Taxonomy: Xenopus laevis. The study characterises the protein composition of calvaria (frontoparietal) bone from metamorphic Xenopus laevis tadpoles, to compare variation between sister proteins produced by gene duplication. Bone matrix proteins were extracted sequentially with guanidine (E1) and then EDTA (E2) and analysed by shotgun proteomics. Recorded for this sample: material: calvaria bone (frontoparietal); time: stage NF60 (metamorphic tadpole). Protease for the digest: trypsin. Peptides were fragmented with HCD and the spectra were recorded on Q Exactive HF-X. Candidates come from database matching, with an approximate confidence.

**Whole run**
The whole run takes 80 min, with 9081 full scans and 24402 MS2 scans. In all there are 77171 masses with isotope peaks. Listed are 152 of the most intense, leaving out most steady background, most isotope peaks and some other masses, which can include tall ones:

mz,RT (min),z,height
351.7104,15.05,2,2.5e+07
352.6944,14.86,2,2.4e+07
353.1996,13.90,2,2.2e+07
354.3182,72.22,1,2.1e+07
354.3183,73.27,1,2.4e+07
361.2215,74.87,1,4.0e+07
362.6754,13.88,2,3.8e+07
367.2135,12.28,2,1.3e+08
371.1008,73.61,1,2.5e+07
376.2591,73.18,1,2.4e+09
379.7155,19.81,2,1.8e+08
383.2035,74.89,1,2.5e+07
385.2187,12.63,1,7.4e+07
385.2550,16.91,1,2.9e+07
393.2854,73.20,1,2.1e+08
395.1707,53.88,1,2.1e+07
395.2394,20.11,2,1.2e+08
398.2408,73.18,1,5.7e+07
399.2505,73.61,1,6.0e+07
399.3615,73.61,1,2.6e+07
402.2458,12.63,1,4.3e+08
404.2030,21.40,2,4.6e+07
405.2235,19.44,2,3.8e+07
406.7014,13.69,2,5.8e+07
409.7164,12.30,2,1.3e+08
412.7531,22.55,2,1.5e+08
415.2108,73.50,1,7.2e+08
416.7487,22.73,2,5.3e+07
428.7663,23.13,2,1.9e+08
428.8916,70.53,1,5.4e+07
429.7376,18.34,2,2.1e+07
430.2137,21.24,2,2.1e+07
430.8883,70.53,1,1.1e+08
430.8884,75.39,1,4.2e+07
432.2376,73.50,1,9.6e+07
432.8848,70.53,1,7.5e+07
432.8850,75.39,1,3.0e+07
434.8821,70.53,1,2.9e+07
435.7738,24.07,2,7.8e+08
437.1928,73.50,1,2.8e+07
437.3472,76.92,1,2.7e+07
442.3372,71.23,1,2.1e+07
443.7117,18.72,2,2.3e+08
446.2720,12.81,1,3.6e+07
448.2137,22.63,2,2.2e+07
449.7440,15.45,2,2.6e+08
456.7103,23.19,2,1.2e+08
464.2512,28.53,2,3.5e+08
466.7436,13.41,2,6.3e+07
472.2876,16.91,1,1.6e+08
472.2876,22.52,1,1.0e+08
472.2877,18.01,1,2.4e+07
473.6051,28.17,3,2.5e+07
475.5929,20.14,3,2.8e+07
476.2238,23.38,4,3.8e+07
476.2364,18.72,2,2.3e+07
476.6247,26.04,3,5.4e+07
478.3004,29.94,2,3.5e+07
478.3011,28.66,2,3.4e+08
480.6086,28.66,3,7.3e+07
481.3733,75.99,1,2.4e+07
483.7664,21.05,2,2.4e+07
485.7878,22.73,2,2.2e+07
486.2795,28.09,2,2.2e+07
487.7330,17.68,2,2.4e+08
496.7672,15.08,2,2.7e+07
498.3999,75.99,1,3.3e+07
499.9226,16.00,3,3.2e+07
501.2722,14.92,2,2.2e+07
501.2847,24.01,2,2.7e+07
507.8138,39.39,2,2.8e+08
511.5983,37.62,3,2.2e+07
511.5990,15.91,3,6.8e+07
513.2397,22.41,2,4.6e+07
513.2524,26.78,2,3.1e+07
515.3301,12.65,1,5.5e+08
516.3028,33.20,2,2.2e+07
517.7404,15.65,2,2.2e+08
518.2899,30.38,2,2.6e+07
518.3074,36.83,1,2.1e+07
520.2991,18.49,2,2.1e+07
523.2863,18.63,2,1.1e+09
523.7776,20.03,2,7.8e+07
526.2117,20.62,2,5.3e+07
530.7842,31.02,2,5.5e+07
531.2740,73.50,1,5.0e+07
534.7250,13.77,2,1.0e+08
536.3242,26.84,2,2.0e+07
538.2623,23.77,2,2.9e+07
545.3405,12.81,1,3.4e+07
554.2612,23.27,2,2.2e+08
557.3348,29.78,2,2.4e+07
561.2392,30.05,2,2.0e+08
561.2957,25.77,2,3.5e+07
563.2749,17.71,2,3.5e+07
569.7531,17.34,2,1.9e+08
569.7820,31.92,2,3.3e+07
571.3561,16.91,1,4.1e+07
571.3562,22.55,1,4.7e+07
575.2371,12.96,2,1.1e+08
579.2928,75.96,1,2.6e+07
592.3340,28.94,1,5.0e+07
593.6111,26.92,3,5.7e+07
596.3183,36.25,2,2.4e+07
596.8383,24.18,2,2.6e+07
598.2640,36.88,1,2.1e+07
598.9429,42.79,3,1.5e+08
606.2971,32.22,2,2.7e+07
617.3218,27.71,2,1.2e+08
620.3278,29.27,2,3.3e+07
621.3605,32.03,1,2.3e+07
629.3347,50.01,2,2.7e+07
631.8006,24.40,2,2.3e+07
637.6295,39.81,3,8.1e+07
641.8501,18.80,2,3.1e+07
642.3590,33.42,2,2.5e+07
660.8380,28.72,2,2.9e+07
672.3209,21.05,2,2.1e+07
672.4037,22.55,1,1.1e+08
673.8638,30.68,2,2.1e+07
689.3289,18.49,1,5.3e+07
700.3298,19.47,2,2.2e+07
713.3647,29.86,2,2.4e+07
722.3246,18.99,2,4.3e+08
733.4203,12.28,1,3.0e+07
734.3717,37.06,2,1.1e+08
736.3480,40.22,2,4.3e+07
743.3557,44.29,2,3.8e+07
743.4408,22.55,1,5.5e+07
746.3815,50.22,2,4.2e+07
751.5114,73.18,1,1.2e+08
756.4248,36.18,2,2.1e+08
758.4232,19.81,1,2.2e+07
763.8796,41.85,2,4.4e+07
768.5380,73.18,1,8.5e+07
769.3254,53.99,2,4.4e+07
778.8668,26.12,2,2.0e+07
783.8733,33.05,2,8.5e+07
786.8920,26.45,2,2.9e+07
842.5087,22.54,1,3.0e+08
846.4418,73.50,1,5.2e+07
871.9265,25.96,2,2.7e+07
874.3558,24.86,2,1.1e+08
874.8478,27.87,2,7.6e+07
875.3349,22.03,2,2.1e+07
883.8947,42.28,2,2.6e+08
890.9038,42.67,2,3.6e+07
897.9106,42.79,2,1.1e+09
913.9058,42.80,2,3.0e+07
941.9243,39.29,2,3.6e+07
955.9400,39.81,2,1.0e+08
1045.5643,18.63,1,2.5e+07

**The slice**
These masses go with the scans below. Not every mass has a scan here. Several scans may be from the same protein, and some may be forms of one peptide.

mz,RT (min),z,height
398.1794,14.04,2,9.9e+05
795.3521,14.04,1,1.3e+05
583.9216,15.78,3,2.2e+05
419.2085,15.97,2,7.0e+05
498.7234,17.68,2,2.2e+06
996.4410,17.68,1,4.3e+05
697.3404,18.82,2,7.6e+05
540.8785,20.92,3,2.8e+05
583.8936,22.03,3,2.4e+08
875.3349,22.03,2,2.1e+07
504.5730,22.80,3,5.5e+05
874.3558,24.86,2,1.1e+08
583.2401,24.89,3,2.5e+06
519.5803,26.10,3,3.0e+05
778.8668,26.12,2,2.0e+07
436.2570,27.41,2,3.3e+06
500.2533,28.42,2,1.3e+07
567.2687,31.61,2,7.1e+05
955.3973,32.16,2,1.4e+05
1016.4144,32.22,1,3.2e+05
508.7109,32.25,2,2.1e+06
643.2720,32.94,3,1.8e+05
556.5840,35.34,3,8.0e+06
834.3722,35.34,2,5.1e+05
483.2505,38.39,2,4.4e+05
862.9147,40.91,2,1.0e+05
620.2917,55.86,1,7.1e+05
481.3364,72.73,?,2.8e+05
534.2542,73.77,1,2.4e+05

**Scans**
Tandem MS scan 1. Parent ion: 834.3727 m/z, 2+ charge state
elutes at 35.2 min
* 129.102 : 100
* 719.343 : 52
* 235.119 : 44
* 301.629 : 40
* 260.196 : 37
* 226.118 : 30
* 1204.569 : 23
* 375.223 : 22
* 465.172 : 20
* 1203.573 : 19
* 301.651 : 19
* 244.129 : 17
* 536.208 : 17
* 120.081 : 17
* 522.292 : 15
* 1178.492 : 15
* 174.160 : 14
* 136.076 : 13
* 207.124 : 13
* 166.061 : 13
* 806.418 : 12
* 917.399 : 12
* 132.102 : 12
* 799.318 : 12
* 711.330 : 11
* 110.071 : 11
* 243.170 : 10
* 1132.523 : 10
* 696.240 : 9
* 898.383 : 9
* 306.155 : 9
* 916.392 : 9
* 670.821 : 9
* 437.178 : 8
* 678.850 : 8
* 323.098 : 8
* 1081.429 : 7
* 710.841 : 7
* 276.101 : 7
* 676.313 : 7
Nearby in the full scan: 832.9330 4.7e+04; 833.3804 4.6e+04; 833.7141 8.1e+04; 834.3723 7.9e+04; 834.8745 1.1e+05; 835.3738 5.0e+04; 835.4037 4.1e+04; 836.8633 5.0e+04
Putative IDs:
1) DDPHAC[Carbamidomethyl]YSTVFDKL 99%
Source protein: Albumin (ALB, P02769, Bos taurus), a common contaminant
Fragment ions: y12++ (719.343) | y2 (260.196) | y10 isotope (1204.569) | y3 (375.223) | b4 (465.172) | y10 (1203.573) | b5 (536.208) | imm F (120.081) | y4 (522.292) | imm Y (136.076) | y1 (132.102) | imm H (110.071) | y2-NH3 (243.170) | y9 (1132.523) | b6 (696.240) | int. PHA (306.155) | y11++ (670.821) | a4 (437.178)

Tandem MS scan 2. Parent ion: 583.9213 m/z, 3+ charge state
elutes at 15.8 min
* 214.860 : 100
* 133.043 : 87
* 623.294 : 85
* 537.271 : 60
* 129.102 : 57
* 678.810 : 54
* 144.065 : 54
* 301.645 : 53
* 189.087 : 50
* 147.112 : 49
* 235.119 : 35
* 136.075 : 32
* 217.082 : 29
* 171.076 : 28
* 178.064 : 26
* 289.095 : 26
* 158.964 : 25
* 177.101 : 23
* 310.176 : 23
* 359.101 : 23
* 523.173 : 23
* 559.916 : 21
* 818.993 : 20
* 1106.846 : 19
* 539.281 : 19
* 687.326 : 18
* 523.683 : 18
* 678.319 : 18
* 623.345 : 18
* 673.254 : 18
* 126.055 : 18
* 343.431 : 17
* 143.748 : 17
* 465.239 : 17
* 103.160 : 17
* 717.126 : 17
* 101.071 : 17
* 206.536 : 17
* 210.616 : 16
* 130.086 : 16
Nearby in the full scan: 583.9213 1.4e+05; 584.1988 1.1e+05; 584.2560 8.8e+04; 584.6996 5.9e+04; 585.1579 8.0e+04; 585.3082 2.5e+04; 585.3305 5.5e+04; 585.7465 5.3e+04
Putative IDs:
1) DTC[Carbamidomethyl]QGDSGGPHVTQYK 99%
Source protein: Coagulation factor IX (f9.S, A4VCE8)
Fragment ions: imm C(cam) (133.043) | y12++ (623.294) | y10++ (537.271) | y1-H2O (129.102) | y13-NH3++ (678.810) | a2 (189.087) | y1 (147.112) | imm Y (136.075) | b2 (217.082) | y2 (310.176) | b3-H2O (359.101) | y4 (539.281) | y13++ (687.326) | y13-H2O++ (678.319) | y8++ (465.239) | imm Q (101.071) | y1-NH3 (130.086)

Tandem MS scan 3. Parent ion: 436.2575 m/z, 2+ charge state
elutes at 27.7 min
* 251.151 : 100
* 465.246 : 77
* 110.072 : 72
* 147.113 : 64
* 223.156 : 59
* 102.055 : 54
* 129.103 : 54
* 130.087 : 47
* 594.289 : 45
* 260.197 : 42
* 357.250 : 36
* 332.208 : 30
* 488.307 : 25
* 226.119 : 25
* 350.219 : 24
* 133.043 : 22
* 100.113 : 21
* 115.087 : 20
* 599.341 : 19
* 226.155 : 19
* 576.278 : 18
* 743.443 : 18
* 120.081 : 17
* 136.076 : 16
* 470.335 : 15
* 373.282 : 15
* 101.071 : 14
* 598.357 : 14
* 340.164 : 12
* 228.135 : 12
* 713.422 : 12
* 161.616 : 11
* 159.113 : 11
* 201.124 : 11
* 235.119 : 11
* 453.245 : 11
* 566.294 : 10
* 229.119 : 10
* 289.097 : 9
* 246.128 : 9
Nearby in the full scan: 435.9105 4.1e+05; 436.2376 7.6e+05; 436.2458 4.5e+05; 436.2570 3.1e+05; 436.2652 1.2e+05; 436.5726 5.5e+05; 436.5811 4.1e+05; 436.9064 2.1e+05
Putative IDs:
1) GAC[Carbamidomethyl]LLPKI 85%
Source protein: Albumin (ALB, P02769, Bos taurus), a common contaminant
Fragment ions: y2 (260.197) | y3 (357.250) | imm C(cam) (133.043) | y6 (743.443) | y4 (470.335) | a2 (101.071) | b3 (289.097)

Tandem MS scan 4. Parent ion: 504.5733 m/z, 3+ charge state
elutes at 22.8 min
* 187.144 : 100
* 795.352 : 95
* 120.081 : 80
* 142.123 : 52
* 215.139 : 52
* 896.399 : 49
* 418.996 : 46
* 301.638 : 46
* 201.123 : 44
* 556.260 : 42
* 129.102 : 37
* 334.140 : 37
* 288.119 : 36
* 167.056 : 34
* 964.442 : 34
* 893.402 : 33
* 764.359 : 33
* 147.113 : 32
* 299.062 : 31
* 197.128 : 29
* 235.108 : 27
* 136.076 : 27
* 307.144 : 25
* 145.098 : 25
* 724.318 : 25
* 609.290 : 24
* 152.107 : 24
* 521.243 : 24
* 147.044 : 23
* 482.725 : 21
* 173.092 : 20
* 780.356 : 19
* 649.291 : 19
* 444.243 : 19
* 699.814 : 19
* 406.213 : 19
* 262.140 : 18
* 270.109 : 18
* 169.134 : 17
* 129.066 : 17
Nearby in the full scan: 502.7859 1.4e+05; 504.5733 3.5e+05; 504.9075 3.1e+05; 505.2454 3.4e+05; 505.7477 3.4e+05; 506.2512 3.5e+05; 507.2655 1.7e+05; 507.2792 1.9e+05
Putative IDs:
1) LTADFAEDKDVC[Carbamidomethyl]K 99%
Source protein: Albumin (ALB, P02769, Bos taurus), a common contaminant
Fragment ions: a2 (187.144) | imm F (120.081) | b2 (215.139) | y9++ (556.260) | y1-H2O (129.102) | int. ADF (334.140) | int. TAD (288.119) | y8 (964.442) | y7 (893.402) | y6 (764.359) | y1 (147.113) | b2-H2O (197.128) | y2 (307.144) | int. TA-CO (145.098) | y4 (521.243) | y8++ (482.725) | int. TA (173.092) | y11++ (649.291) | y12++ (699.814) | y3 (406.213) | int. TAD-H2O (270.109)

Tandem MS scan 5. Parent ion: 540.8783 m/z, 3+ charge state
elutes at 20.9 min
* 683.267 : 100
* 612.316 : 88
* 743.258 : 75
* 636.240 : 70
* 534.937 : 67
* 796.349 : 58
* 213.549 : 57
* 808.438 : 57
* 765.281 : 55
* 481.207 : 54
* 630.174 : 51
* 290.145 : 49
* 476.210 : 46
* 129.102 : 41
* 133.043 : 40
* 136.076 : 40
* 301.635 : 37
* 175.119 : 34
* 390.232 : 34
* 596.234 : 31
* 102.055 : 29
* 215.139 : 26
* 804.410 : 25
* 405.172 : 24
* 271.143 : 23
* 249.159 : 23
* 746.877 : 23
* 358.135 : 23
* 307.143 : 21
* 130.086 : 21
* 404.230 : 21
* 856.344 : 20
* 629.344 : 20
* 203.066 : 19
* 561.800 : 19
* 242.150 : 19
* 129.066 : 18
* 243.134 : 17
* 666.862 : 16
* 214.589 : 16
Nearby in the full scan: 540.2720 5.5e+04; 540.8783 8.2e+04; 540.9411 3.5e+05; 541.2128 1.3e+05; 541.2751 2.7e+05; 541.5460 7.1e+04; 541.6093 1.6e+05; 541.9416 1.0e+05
Putative IDs:
1) C[Carbamidomethyl]C[Carbamidomethyl]HGDLLEC[Carbamidomethyl]ADDR 99%
Source protein: Albumin (ALB, P02769, Bos taurus), a common contaminant
Fragment ions: b6 (743.258) | y5 (636.240) | y6 (765.281) | b5 (630.174) | y2 (290.145) | y4 (476.210) | a1 (133.043) | y1 (175.119) | imm E (102.055) | y3 (405.172) | b7 (856.344)

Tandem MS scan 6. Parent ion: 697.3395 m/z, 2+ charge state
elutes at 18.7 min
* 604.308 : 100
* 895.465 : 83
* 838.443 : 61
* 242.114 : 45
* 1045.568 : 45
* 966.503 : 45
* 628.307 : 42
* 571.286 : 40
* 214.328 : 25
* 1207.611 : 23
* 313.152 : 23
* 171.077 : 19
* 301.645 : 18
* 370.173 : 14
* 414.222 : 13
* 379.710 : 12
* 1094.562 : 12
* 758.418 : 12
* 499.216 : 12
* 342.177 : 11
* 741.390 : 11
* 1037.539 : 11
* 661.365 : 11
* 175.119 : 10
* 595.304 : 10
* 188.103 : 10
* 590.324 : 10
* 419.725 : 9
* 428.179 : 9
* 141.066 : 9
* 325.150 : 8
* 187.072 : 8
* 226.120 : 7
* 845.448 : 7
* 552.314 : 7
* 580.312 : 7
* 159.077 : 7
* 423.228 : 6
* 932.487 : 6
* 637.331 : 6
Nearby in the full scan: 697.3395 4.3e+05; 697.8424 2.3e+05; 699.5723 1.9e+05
Putative IDs: no reliable match

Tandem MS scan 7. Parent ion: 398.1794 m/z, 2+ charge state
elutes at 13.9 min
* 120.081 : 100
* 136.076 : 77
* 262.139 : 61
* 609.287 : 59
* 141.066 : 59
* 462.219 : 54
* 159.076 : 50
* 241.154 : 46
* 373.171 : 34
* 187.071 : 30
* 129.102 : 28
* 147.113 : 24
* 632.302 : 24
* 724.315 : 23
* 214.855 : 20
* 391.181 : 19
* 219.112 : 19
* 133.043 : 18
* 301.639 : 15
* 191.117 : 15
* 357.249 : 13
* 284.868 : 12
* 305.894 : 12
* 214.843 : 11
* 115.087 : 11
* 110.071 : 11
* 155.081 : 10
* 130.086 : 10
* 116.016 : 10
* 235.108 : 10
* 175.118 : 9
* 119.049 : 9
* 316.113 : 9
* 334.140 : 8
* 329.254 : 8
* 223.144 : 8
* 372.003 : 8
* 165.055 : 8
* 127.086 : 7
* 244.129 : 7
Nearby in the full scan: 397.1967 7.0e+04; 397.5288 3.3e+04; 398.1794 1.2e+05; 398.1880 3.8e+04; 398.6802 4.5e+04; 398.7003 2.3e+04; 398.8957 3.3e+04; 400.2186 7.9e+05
Putative IDs:
1) ADFAEDK 99%
Source protein: Albumin (ALB, P02769, Bos taurus), a common contaminant
Fragment ions: imm F (120.081) | y2 (262.139) | y5 (609.287) | y4 (462.219) | a2 (159.076) | y3-H2O (373.171) | b2 (187.071) | y1-H2O (129.102) | y1 (147.113) | y6 (724.315) | y3 (391.181) | int. FA (219.112) | int. FA-CO (191.117) | y1-NH3 (130.086) | int. AED (316.113) | b3 (334.140) | y2-H2O (244.129)

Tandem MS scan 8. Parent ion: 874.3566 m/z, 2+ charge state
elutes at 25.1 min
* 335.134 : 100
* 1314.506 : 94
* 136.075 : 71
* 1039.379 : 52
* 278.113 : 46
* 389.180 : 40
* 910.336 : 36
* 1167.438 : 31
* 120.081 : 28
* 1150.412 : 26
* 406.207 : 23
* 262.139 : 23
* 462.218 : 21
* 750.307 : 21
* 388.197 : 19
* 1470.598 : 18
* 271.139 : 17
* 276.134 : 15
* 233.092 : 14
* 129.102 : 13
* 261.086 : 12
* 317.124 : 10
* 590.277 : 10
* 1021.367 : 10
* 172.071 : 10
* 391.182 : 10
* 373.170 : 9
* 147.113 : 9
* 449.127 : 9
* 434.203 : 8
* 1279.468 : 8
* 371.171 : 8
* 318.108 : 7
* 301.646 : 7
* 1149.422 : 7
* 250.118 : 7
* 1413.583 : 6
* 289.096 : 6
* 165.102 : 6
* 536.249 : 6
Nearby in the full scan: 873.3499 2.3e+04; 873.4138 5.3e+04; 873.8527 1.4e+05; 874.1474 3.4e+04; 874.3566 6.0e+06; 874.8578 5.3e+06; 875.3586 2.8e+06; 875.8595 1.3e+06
Putative IDs:
1) YNGVFQEC[Carbamidomethyl]C[Carbamidomethyl]QAEDK 99%
Source protein: Albumin (ALB, P02769, Bos taurus), a common contaminant
Fragment ions: b3 (335.134) | y10 (1314.506) | imm Y (136.075) | y8 (1039.379) | b2 (278.113) | y7 (910.336) | y9 (1167.438) | imm F (120.081) | y9-NH3 (1150.412) | a4 (406.207) | y2 (262.139) | y4 (462.218) | y6 (750.307) | y12 (1470.598) | int. NGV (271.139) | int. FQ (276.134) | y1-H2O (129.102) | b2-NH3 (261.086) | b3-H2O (317.124) | y5 (590.277) | y8-H2O (1021.367) | int. NG (172.071) | y3 (391.182) | y3-H2O (373.170) | y1 (147.113) | int. C[Carbamidomethyl]C[Carbamidomethyl]Q (449.127) | b4 (434.203) | b3-NH3 (318.108) | y9-H2O (1149.422) | a2 (250.118) | y11 (1413.583) | int. C[Carbamidomethyl]Q (289.096)

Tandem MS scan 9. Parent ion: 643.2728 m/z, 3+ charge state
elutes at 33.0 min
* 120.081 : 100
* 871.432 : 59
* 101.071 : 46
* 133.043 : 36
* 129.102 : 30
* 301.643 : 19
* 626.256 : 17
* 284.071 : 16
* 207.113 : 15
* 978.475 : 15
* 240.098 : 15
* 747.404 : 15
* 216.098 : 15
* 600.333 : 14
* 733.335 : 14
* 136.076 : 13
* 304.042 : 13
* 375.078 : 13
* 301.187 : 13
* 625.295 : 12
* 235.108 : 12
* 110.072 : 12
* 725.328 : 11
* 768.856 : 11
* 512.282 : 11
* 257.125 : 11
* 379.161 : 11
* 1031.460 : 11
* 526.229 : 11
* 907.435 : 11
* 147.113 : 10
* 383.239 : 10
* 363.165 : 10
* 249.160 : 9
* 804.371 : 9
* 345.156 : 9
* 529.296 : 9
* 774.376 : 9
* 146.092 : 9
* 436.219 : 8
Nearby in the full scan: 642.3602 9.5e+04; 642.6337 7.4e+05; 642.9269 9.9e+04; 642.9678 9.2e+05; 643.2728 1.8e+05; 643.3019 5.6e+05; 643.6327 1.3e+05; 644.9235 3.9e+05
Putative IDs:
1) C[Carbamidomethyl]C[Carbamidomethyl]AADDKEAC[Carbamidomethyl]FAVEGPK 99%
Source protein: Albumin (ALB, P02769, Bos taurus), a common contaminant
Fragment ions: imm F (120.081) | a1 (133.043) | y1-H2O (129.102) | y9 (978.475) | y7 (747.404) | y6 (600.333) | y13++ (733.335) | y3 (301.187) | y14++ (768.856) | y8 (907.435) | y1 (147.113) | y15++ (804.371) | y5 (529.296)

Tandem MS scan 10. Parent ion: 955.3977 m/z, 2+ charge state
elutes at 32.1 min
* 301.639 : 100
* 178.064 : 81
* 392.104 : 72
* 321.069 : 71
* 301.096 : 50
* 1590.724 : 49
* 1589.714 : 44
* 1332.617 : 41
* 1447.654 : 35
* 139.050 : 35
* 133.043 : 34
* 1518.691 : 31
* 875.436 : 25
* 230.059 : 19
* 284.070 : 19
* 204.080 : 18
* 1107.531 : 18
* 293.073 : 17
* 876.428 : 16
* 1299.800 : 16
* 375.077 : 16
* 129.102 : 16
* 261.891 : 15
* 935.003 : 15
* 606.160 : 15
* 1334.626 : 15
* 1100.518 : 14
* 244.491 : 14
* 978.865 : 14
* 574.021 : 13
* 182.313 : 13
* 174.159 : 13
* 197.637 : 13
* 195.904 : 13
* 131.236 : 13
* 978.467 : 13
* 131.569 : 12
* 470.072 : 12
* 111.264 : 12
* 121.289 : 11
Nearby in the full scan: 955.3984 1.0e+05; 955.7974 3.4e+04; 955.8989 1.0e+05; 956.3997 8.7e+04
Putative IDs:
1) C[Carbamidomethyl]C[Carbamidomethyl]AADD[Dehydrated]KEAC[Carbamidomethyl]FAVEGPK 25%
Source protein: Albumin (ALB, P02769, Bos taurus), a common contaminant, if the peptide is right
Fragment ions: b3 (392.104) | b2 (321.069) | y15 isotope (1590.724) | y15 (1589.714) | y12 (1332.617) | y13 (1447.654) | a1 (133.043) | y14 (1518.691) | y10 (1107.531) | a2 (293.073) | y1-H2O (129.102) | y9 (978.467)

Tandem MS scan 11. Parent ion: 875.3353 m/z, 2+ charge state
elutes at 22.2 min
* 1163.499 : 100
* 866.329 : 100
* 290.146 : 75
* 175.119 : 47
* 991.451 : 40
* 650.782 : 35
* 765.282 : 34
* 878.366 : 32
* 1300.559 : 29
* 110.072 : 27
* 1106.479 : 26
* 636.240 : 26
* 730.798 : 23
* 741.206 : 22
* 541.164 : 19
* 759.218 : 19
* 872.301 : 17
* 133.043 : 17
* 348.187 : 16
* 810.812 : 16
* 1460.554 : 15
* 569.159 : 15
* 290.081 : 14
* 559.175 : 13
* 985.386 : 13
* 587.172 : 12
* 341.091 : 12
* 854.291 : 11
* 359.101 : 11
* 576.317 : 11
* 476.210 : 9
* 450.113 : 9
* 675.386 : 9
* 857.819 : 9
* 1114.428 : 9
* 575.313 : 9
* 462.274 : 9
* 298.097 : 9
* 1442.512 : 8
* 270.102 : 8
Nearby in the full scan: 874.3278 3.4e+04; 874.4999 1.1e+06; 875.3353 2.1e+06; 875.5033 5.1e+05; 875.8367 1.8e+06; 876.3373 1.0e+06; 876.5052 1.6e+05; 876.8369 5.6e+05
Against scan 5, this peptide measures about 129.04 Da heavier. Shared peaks include that scan's y1, y2, y4, y5 and y6. Shifted by that mass: that scan's b5 to 759.218 (b6 here), b6 to 872.301 (b7 here), b7 to 985.386 (b8 here).
Putative IDs:
1) EC[Carbamidomethyl]C[Carbamidomethyl]HGDLLEC[Carbamidomethyl]ADDR 99%
Source protein: Albumin (ALB, P02769, Bos taurus), a common contaminant
Fragment ions: y10 (1163.499) | p-H2O++ (866.329) | y2 (290.146) | y1 (175.119) | y8 (991.451) | y11++ (650.782) | y6 (765.282) | y7 (878.366) | y11 (1300.559) | imm H (110.072) | y9 (1106.479) | y5 (636.240) | y12++ (730.798) | b6-H2O (741.206) | b6 (759.218) | b7 (872.301) | imm C(cam) (133.043) | y13++ (810.812) | b4-H2O (569.159) | b2 (290.081) | a4 (559.175) | b8 (985.386) | b4 (587.172) | b7-H2O (854.291) | y4 (476.210) | b3 (450.113) | b9 (1114.428) | int. C[Carbamidomethyl]H (298.097) | b12-H2O (1442.512) | int. C[Carbamidomethyl]H-CO (270.102)

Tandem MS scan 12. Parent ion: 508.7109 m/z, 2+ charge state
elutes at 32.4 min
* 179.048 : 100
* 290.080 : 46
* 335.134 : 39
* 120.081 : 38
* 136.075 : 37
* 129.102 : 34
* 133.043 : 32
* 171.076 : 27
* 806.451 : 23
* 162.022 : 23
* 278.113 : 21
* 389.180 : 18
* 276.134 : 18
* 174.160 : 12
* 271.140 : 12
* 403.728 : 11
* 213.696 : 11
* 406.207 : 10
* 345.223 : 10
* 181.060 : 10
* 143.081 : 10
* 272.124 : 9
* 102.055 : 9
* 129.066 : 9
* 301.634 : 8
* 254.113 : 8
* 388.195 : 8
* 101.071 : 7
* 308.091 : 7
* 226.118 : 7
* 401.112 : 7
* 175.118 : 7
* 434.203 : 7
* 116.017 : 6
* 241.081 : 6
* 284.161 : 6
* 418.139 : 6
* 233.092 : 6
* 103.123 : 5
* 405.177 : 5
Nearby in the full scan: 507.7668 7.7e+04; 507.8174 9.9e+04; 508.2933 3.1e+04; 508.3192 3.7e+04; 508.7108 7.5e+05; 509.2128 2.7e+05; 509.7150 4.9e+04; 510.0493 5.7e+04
Compared with scan 8, the neutral mass is about 731.29 Da lighter. Shared peaks include scan 8's b2, b3 and b4. Shifted by that mass: scan 8's y7 to 179.048 (y1 here), y8 to 308.091 (y2 here).
Putative IDs:
1) YNGVFQEC[Carbamidomethyl] 98%
Source protein: Albumin (ALB, P02769, Bos taurus), a common contaminant
Fragment ions: y1 (179.048) | y2-H2O (290.080) | b3 (335.134) | imm F (120.081) | imm Y (136.075) | imm C(cam) (133.043) | b2 (278.113) | int. FQ (276.134) | int. NGV (271.140) | a4 (406.207) | imm E (102.055) | imm Q (101.071) | y2 (308.091) | b4 (434.203) | y3-H2O (418.139) | int. FQE (405.177)

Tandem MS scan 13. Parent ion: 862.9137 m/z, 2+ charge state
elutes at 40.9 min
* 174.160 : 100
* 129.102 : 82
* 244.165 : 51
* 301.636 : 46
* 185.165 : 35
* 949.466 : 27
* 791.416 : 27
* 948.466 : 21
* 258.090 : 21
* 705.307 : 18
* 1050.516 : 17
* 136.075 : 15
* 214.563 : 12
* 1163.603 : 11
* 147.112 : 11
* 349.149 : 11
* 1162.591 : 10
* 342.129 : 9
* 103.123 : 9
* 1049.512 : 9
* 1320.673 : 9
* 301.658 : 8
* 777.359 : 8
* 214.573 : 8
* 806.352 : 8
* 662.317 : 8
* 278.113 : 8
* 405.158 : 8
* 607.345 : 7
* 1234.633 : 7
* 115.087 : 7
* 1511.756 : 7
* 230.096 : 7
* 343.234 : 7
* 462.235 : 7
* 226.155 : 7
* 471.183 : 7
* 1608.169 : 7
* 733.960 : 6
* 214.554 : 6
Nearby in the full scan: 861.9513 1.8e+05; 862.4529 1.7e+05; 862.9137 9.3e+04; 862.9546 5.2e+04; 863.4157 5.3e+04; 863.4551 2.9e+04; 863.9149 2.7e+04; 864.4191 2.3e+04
Putative IDs:
1) PC[Carbamidomethyl]FSALTPDETYVPK 99%
Source protein: Albumin (ALB, P02769, Bos taurus), a common contaminant
Fragment ions: y1-H2O (129.102) | y2 (244.165) | y8 (948.466) | b2 (258.090) | int. PDETYV (705.307) | imm Y (136.075) | y10 isotope (1163.603) | y1 (147.112) | y10 (1162.591) | int. PDE (342.129) | y9 (1049.512) | y12 (1320.673) | b7 (777.359) | b3 (405.158) | y5 (607.345) | a2 (230.096) | y3 (343.234) | y2-H2O (226.155)

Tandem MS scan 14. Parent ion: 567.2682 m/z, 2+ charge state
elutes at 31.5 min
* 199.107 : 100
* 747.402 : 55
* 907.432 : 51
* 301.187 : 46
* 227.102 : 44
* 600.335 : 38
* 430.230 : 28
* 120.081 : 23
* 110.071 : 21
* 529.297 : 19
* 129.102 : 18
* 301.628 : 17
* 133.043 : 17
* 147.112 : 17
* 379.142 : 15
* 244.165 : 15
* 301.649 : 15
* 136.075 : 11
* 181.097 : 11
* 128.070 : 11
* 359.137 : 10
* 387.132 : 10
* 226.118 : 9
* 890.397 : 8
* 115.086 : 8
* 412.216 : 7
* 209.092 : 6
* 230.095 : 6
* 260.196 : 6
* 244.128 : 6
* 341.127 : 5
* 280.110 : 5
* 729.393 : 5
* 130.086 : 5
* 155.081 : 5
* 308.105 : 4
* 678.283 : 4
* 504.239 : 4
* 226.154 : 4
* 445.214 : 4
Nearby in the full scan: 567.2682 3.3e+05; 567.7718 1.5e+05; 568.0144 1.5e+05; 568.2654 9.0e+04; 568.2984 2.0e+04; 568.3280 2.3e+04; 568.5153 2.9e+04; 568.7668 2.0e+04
Compared with scan 9, the neutral mass is about 794.27 Da lighter. Recurring here: scan 9's y1, y3, y5, y6, y7 and y8.
Putative IDs:
1) [Delta:H(2)C(2)]-EAC[Carbamidomethyl]FAVEGPK 85%
Source protein: Albumin (ALB, P02769, Bos taurus), a common contaminant
Fragment ions: a2 (199.107) | y7 (747.402) | y8 (907.432) | y3 (301.187) | b2 (227.102) | y6 (600.335) | y4 (430.230) | imm F (120.081) | y5 (529.297) | y1-H2O (129.102) | imm C(cam) (133.043) | y1 (147.112) | int. AC[Carbamidomethyl]F (379.142) | y2 (244.165) | a1 (128.070) | a3 (359.137) | b3 (387.132) | y4-H2O (412.216) | b2-H2O (209.092) | int. C[Carbamidomethyl]F-CO (280.110) | y7-H2O (729.393) | y1-NH3 (130.086) | int. GP (155.081) | int. C[Carbamidomethyl]F (308.105) | y2-H2O (226.154) | y8-H2O++ (445.214)

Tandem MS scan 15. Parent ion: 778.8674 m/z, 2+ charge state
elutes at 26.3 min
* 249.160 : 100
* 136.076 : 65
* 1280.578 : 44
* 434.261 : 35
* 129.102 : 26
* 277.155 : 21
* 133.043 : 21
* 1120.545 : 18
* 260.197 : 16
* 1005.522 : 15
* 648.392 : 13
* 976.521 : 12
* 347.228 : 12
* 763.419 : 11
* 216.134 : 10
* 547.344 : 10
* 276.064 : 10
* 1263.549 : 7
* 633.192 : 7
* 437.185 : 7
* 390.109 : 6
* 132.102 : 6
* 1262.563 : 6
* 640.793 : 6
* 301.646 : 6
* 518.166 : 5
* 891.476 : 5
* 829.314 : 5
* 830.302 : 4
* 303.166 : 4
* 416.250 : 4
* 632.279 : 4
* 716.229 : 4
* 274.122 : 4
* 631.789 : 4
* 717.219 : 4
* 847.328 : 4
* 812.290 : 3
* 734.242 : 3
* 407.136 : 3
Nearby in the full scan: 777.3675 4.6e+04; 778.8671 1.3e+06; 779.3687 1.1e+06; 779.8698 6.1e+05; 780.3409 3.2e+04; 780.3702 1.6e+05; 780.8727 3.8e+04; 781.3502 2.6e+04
Putative IDs:
1) YIC[Carbamidomethyl]DNQDTISSKL 99%
Source protein: Albumin (ALB, P02769, Bos taurus), a common contaminant
Fragment ions: a2 (249.160) | imm Y (136.076) | y11 (1280.578) | y4 (434.261) | b2 (277.155) | imm C(cam) (133.043) | y10 (1120.545) | y2 (260.197) | y9 (1005.522) | y6 (648.392) | y3 (347.228) | y7 (763.419) | int. SK (216.134) | y5 (547.344) | int. C[Carbamidomethyl]D (276.064) | y11-NH3 (1263.549) | b3 (437.185) | int. C[Carbamidomethyl]DN (390.109) | y1 (132.102) | y11-H2O (1262.563) | y11++ (640.793) | int. C[Carbamidomethyl]DNQ (518.166) | y8 (891.476) | int. SSK (303.166) | y4-H2O (416.250) | y11-NH3++ (632.279) | int. IC[Carbamidomethyl] (274.122) | y11-H2O++ (631.789)

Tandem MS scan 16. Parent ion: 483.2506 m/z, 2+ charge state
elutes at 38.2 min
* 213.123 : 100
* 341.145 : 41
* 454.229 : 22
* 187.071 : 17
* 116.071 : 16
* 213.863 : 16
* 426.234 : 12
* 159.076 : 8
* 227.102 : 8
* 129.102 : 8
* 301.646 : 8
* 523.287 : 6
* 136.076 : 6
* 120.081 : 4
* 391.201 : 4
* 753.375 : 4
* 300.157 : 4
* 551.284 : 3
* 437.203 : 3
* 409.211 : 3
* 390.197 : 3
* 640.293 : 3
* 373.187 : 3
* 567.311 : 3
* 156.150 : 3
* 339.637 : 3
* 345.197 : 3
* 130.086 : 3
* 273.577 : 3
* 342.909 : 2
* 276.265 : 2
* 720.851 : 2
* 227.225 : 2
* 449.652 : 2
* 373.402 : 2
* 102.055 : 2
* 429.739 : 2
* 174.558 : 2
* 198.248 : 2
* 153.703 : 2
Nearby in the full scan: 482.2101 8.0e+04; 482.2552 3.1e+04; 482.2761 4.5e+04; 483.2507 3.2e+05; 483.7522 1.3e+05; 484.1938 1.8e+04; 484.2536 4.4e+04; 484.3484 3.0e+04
Putative IDs:
1) DAIPENLPP 98%
Source protein: Albumin (ALB, P02769, Bos taurus), a common contaminant
Fragment ions: y2 (213.123) | int. PEN (341.145) | int. IPEN (454.229) | b2 (187.071) | y1 (116.071) | a2 (159.076) | int. PE (227.102) | b7 (753.375) | b3 (300.157) | y5-H2O (551.284) | b6 (640.293) | imm E (102.055)

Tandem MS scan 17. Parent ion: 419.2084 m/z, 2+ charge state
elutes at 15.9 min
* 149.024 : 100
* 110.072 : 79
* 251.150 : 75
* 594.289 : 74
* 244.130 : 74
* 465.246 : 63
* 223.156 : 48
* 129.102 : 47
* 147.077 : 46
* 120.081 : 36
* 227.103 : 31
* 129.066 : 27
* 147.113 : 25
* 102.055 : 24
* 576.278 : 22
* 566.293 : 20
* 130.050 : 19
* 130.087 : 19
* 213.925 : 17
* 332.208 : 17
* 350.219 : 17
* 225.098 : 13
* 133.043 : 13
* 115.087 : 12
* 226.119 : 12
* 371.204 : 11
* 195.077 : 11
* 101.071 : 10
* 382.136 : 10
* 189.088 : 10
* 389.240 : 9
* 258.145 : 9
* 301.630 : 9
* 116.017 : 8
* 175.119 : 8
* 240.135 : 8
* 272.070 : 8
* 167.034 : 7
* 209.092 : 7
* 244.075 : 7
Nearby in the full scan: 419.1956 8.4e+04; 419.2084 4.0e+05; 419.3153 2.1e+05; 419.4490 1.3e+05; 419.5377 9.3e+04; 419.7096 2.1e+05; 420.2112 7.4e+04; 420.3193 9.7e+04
Putative IDs:
1) HLVDEPQ 99%
Source protein: Albumin (ALB, P02769, Bos taurus), a common contaminant
Fragment ions: imm H (110.072) | b2 (251.150) | b5 (594.289) | y2 (244.130) | b4 (465.246) | a2 (223.156) | y1 (147.077) | y2-NH3 (227.103) | y1-H2O (129.066) | imm E (102.055) | b5-H2O (576.278) | a5 (566.293) | y1-NH3 (130.050) | b3-H2O (332.208) | b3 (350.219) | y2-H2O (226.119) | imm Q (101.071)

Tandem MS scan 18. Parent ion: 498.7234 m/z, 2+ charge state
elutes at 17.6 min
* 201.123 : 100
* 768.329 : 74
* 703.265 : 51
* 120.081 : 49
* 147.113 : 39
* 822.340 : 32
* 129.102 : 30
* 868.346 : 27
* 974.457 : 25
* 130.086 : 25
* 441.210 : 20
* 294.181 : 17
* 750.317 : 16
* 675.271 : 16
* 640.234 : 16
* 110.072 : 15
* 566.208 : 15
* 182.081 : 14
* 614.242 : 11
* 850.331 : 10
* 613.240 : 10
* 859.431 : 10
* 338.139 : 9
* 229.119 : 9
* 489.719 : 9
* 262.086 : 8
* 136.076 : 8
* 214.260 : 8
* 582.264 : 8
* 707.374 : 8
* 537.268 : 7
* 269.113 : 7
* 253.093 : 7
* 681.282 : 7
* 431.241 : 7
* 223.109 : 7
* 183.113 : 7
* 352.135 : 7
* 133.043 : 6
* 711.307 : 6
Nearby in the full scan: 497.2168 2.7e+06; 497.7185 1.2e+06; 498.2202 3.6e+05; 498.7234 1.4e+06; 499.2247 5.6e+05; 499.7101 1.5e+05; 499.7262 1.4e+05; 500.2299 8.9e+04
Putative IDs:
1) DLGEEHFK, carrying a sodium ion in place of a proton (+21.982 Da) at an undetermined site 90%
Source protein: Albumin (ALB, P02769, Bos taurus), a common contaminant
Fragment ions: a2 (201.123) | y6 (768.329) | b6 (703.265) | imm F (120.081) | y1 (147.113) | a7 (822.340) | y1-H2O (129.102) | y1-NH3 (130.086) | y7++ (441.210) | y2 (294.181) | y6-H2O (750.317) | a6 (675.271) | imm H (110.072) | b5 (566.208) | b7 (850.331) | b2 (229.119) | p-H2O++ (489.719) | y3 (431.241) | b6++ (352.135) | y5 (711.307)

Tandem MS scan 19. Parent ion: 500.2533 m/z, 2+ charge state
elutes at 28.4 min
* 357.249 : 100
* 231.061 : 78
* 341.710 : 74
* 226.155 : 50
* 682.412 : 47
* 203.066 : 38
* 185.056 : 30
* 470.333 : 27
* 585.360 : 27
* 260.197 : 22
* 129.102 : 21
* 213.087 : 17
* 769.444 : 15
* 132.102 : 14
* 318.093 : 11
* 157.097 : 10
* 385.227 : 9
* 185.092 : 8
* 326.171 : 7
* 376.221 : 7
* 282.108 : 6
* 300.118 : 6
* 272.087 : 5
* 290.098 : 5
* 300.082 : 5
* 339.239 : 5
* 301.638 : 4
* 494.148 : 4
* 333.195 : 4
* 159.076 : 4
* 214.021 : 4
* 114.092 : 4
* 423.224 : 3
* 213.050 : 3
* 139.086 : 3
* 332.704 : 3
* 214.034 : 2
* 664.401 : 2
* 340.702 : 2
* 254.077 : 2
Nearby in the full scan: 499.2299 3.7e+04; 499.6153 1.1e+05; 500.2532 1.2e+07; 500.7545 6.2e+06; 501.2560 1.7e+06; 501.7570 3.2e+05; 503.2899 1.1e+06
Putative IDs:
1) DDSPDLPKL 99%
Source protein: Albumin (ALB, P02769, Bos taurus), a common contaminant
Fragment ions: y3 (357.249) | b2 (231.061) | y6++ (341.710) | int. PK (226.155) | y6 (682.412) | a2 (203.066) | y4 (470.333) | y5 (585.360) | y2 (260.197) | int. PD (213.087) | y7 (769.444) | y1 (132.102) | b3 (318.093) | int. SP-CO (157.097) | y7++ (385.227) | int. SP (185.092) | int. PDL (326.171) | y7-H2O++ (376.221) | int. DSP-H2O (282.108) | int. DSP (300.118) | a3 (290.098) | b3-H2O (300.082) | y3-H2O (339.239) | y6-NH3++ (333.195) | y1-H2O (114.092) | int. PDLP (423.224) | b2-H2O (213.050) | y6-H2O++ (332.704) | y6-H2O (664.401)

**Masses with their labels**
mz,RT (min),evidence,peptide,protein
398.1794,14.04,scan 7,ADFAEDK,"ALB of Bos taurus, a contaminant"
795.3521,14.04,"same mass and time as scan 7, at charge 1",ADFAEDK,"ALB of Bos taurus, a contaminant"
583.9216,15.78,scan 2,DTC[Carbamidomethyl]QGDSGGPHVTQYK,f9.S
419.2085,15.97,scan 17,HLVDEPQ,"ALB of Bos taurus, a contaminant"
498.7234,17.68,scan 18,"DLGEEHFK plus a sodium ion in place of a proton (+21.982 Da), site not determined","ALB of Bos taurus, a contaminant"
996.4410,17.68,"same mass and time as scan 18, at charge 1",DLGEEHFK with a sodium ion in place of a proton (+21.982 Da); the site is not settled,"ALB of Bos taurus, a contaminant"
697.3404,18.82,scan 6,no label,-
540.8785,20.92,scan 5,C[Carbamidomethyl]C[Carbamidomethyl]HGDLLEC[Carbamidomethyl]ADDR,"ALB of Bos taurus, a contaminant"
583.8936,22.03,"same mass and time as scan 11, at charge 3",EC[Carbamidomethyl]C[Carbamidomethyl]HGDLLEC[Carbamidomethyl]ADDR,"ALB of Bos taurus, a contaminant"
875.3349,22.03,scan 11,EC[Carbamidomethyl]C[Carbamidomethyl]HGDLLEC[Carbamidomethyl]ADDR,"ALB of Bos taurus, a contaminant"
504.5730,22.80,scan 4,LTADFAEDKDVC[Carbamidomethyl]K,"ALB of Bos taurus, a contaminant"
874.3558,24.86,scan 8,YNGVFQEC[Carbamidomethyl]C[Carbamidomethyl]QAEDK,"ALB of Bos taurus, a contaminant"
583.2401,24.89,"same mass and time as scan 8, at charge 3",YNGVFQEC[Carbamidomethyl]C[Carbamidomethyl]QAEDK,"ALB of Bos taurus, a contaminant"
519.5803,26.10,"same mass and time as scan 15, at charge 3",YIC[Carbamidomethyl]DNQDTISSKL,"ALB of Bos taurus, a contaminant"
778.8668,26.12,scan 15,YIC[Carbamidomethyl]DNQDTISSKL,"ALB of Bos taurus, a contaminant"
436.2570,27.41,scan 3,GAC[Carbamidomethyl]LLPKI,"ALB of Bos taurus, a contaminant"
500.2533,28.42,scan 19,DDSPDLPKL,"ALB of Bos taurus, a contaminant"
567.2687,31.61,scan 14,[Delta:H(2)C(2)]-EAC[Carbamidomethyl]FAVEGPK,"ALB of Bos taurus, a contaminant"
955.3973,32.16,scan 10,C[Carbamidomethyl]C[Carbamidomethyl]AADD[Dehydrated]KEAC[Carbamidomethyl]FAVEGPK (only a guess),"ALB of Bos taurus, a contaminant, if the peptide is right"
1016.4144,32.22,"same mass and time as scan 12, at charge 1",YNGVFQEC[Carbamidomethyl],"ALB of Bos taurus, a contaminant"
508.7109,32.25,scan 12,YNGVFQEC[Carbamidomethyl],"ALB of Bos taurus, a contaminant"
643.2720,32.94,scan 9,C[Carbamidomethyl]C[Carbamidomethyl]AADDKEAC[Carbamidomethyl]FAVEGPK,"ALB of Bos taurus, a contaminant"
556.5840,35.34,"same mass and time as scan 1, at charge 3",DDPHAC[Carbamidomethyl]YSTVFDKL,"ALB of Bos taurus, a contaminant"
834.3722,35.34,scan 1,DDPHAC[Carbamidomethyl]YSTVFDKL,"ALB of Bos taurus, a contaminant"
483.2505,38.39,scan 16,DAIPENLPP,"ALB of Bos taurus, a contaminant"
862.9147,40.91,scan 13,PC[Carbamidomethyl]FSALTPDETYVPK,"ALB of Bos taurus, a contaminant"
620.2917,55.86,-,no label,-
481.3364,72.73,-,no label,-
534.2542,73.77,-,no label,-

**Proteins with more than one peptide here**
- Scans 1, 3, 4, 5, 7, 8, 9, 11, 12, 13, 14, 15, 16, 17, 18 and 19: 16 peptides of Albumin (ALB, P02769, Bos taurus), a common contaminant. These scans cover residues 37-44, 131-139, 184-205, 267-280, 286-298, 319-340, 387-400, 402-408, 509-523 and 581-597 of its 607 residues. Scan 10 may belong here too.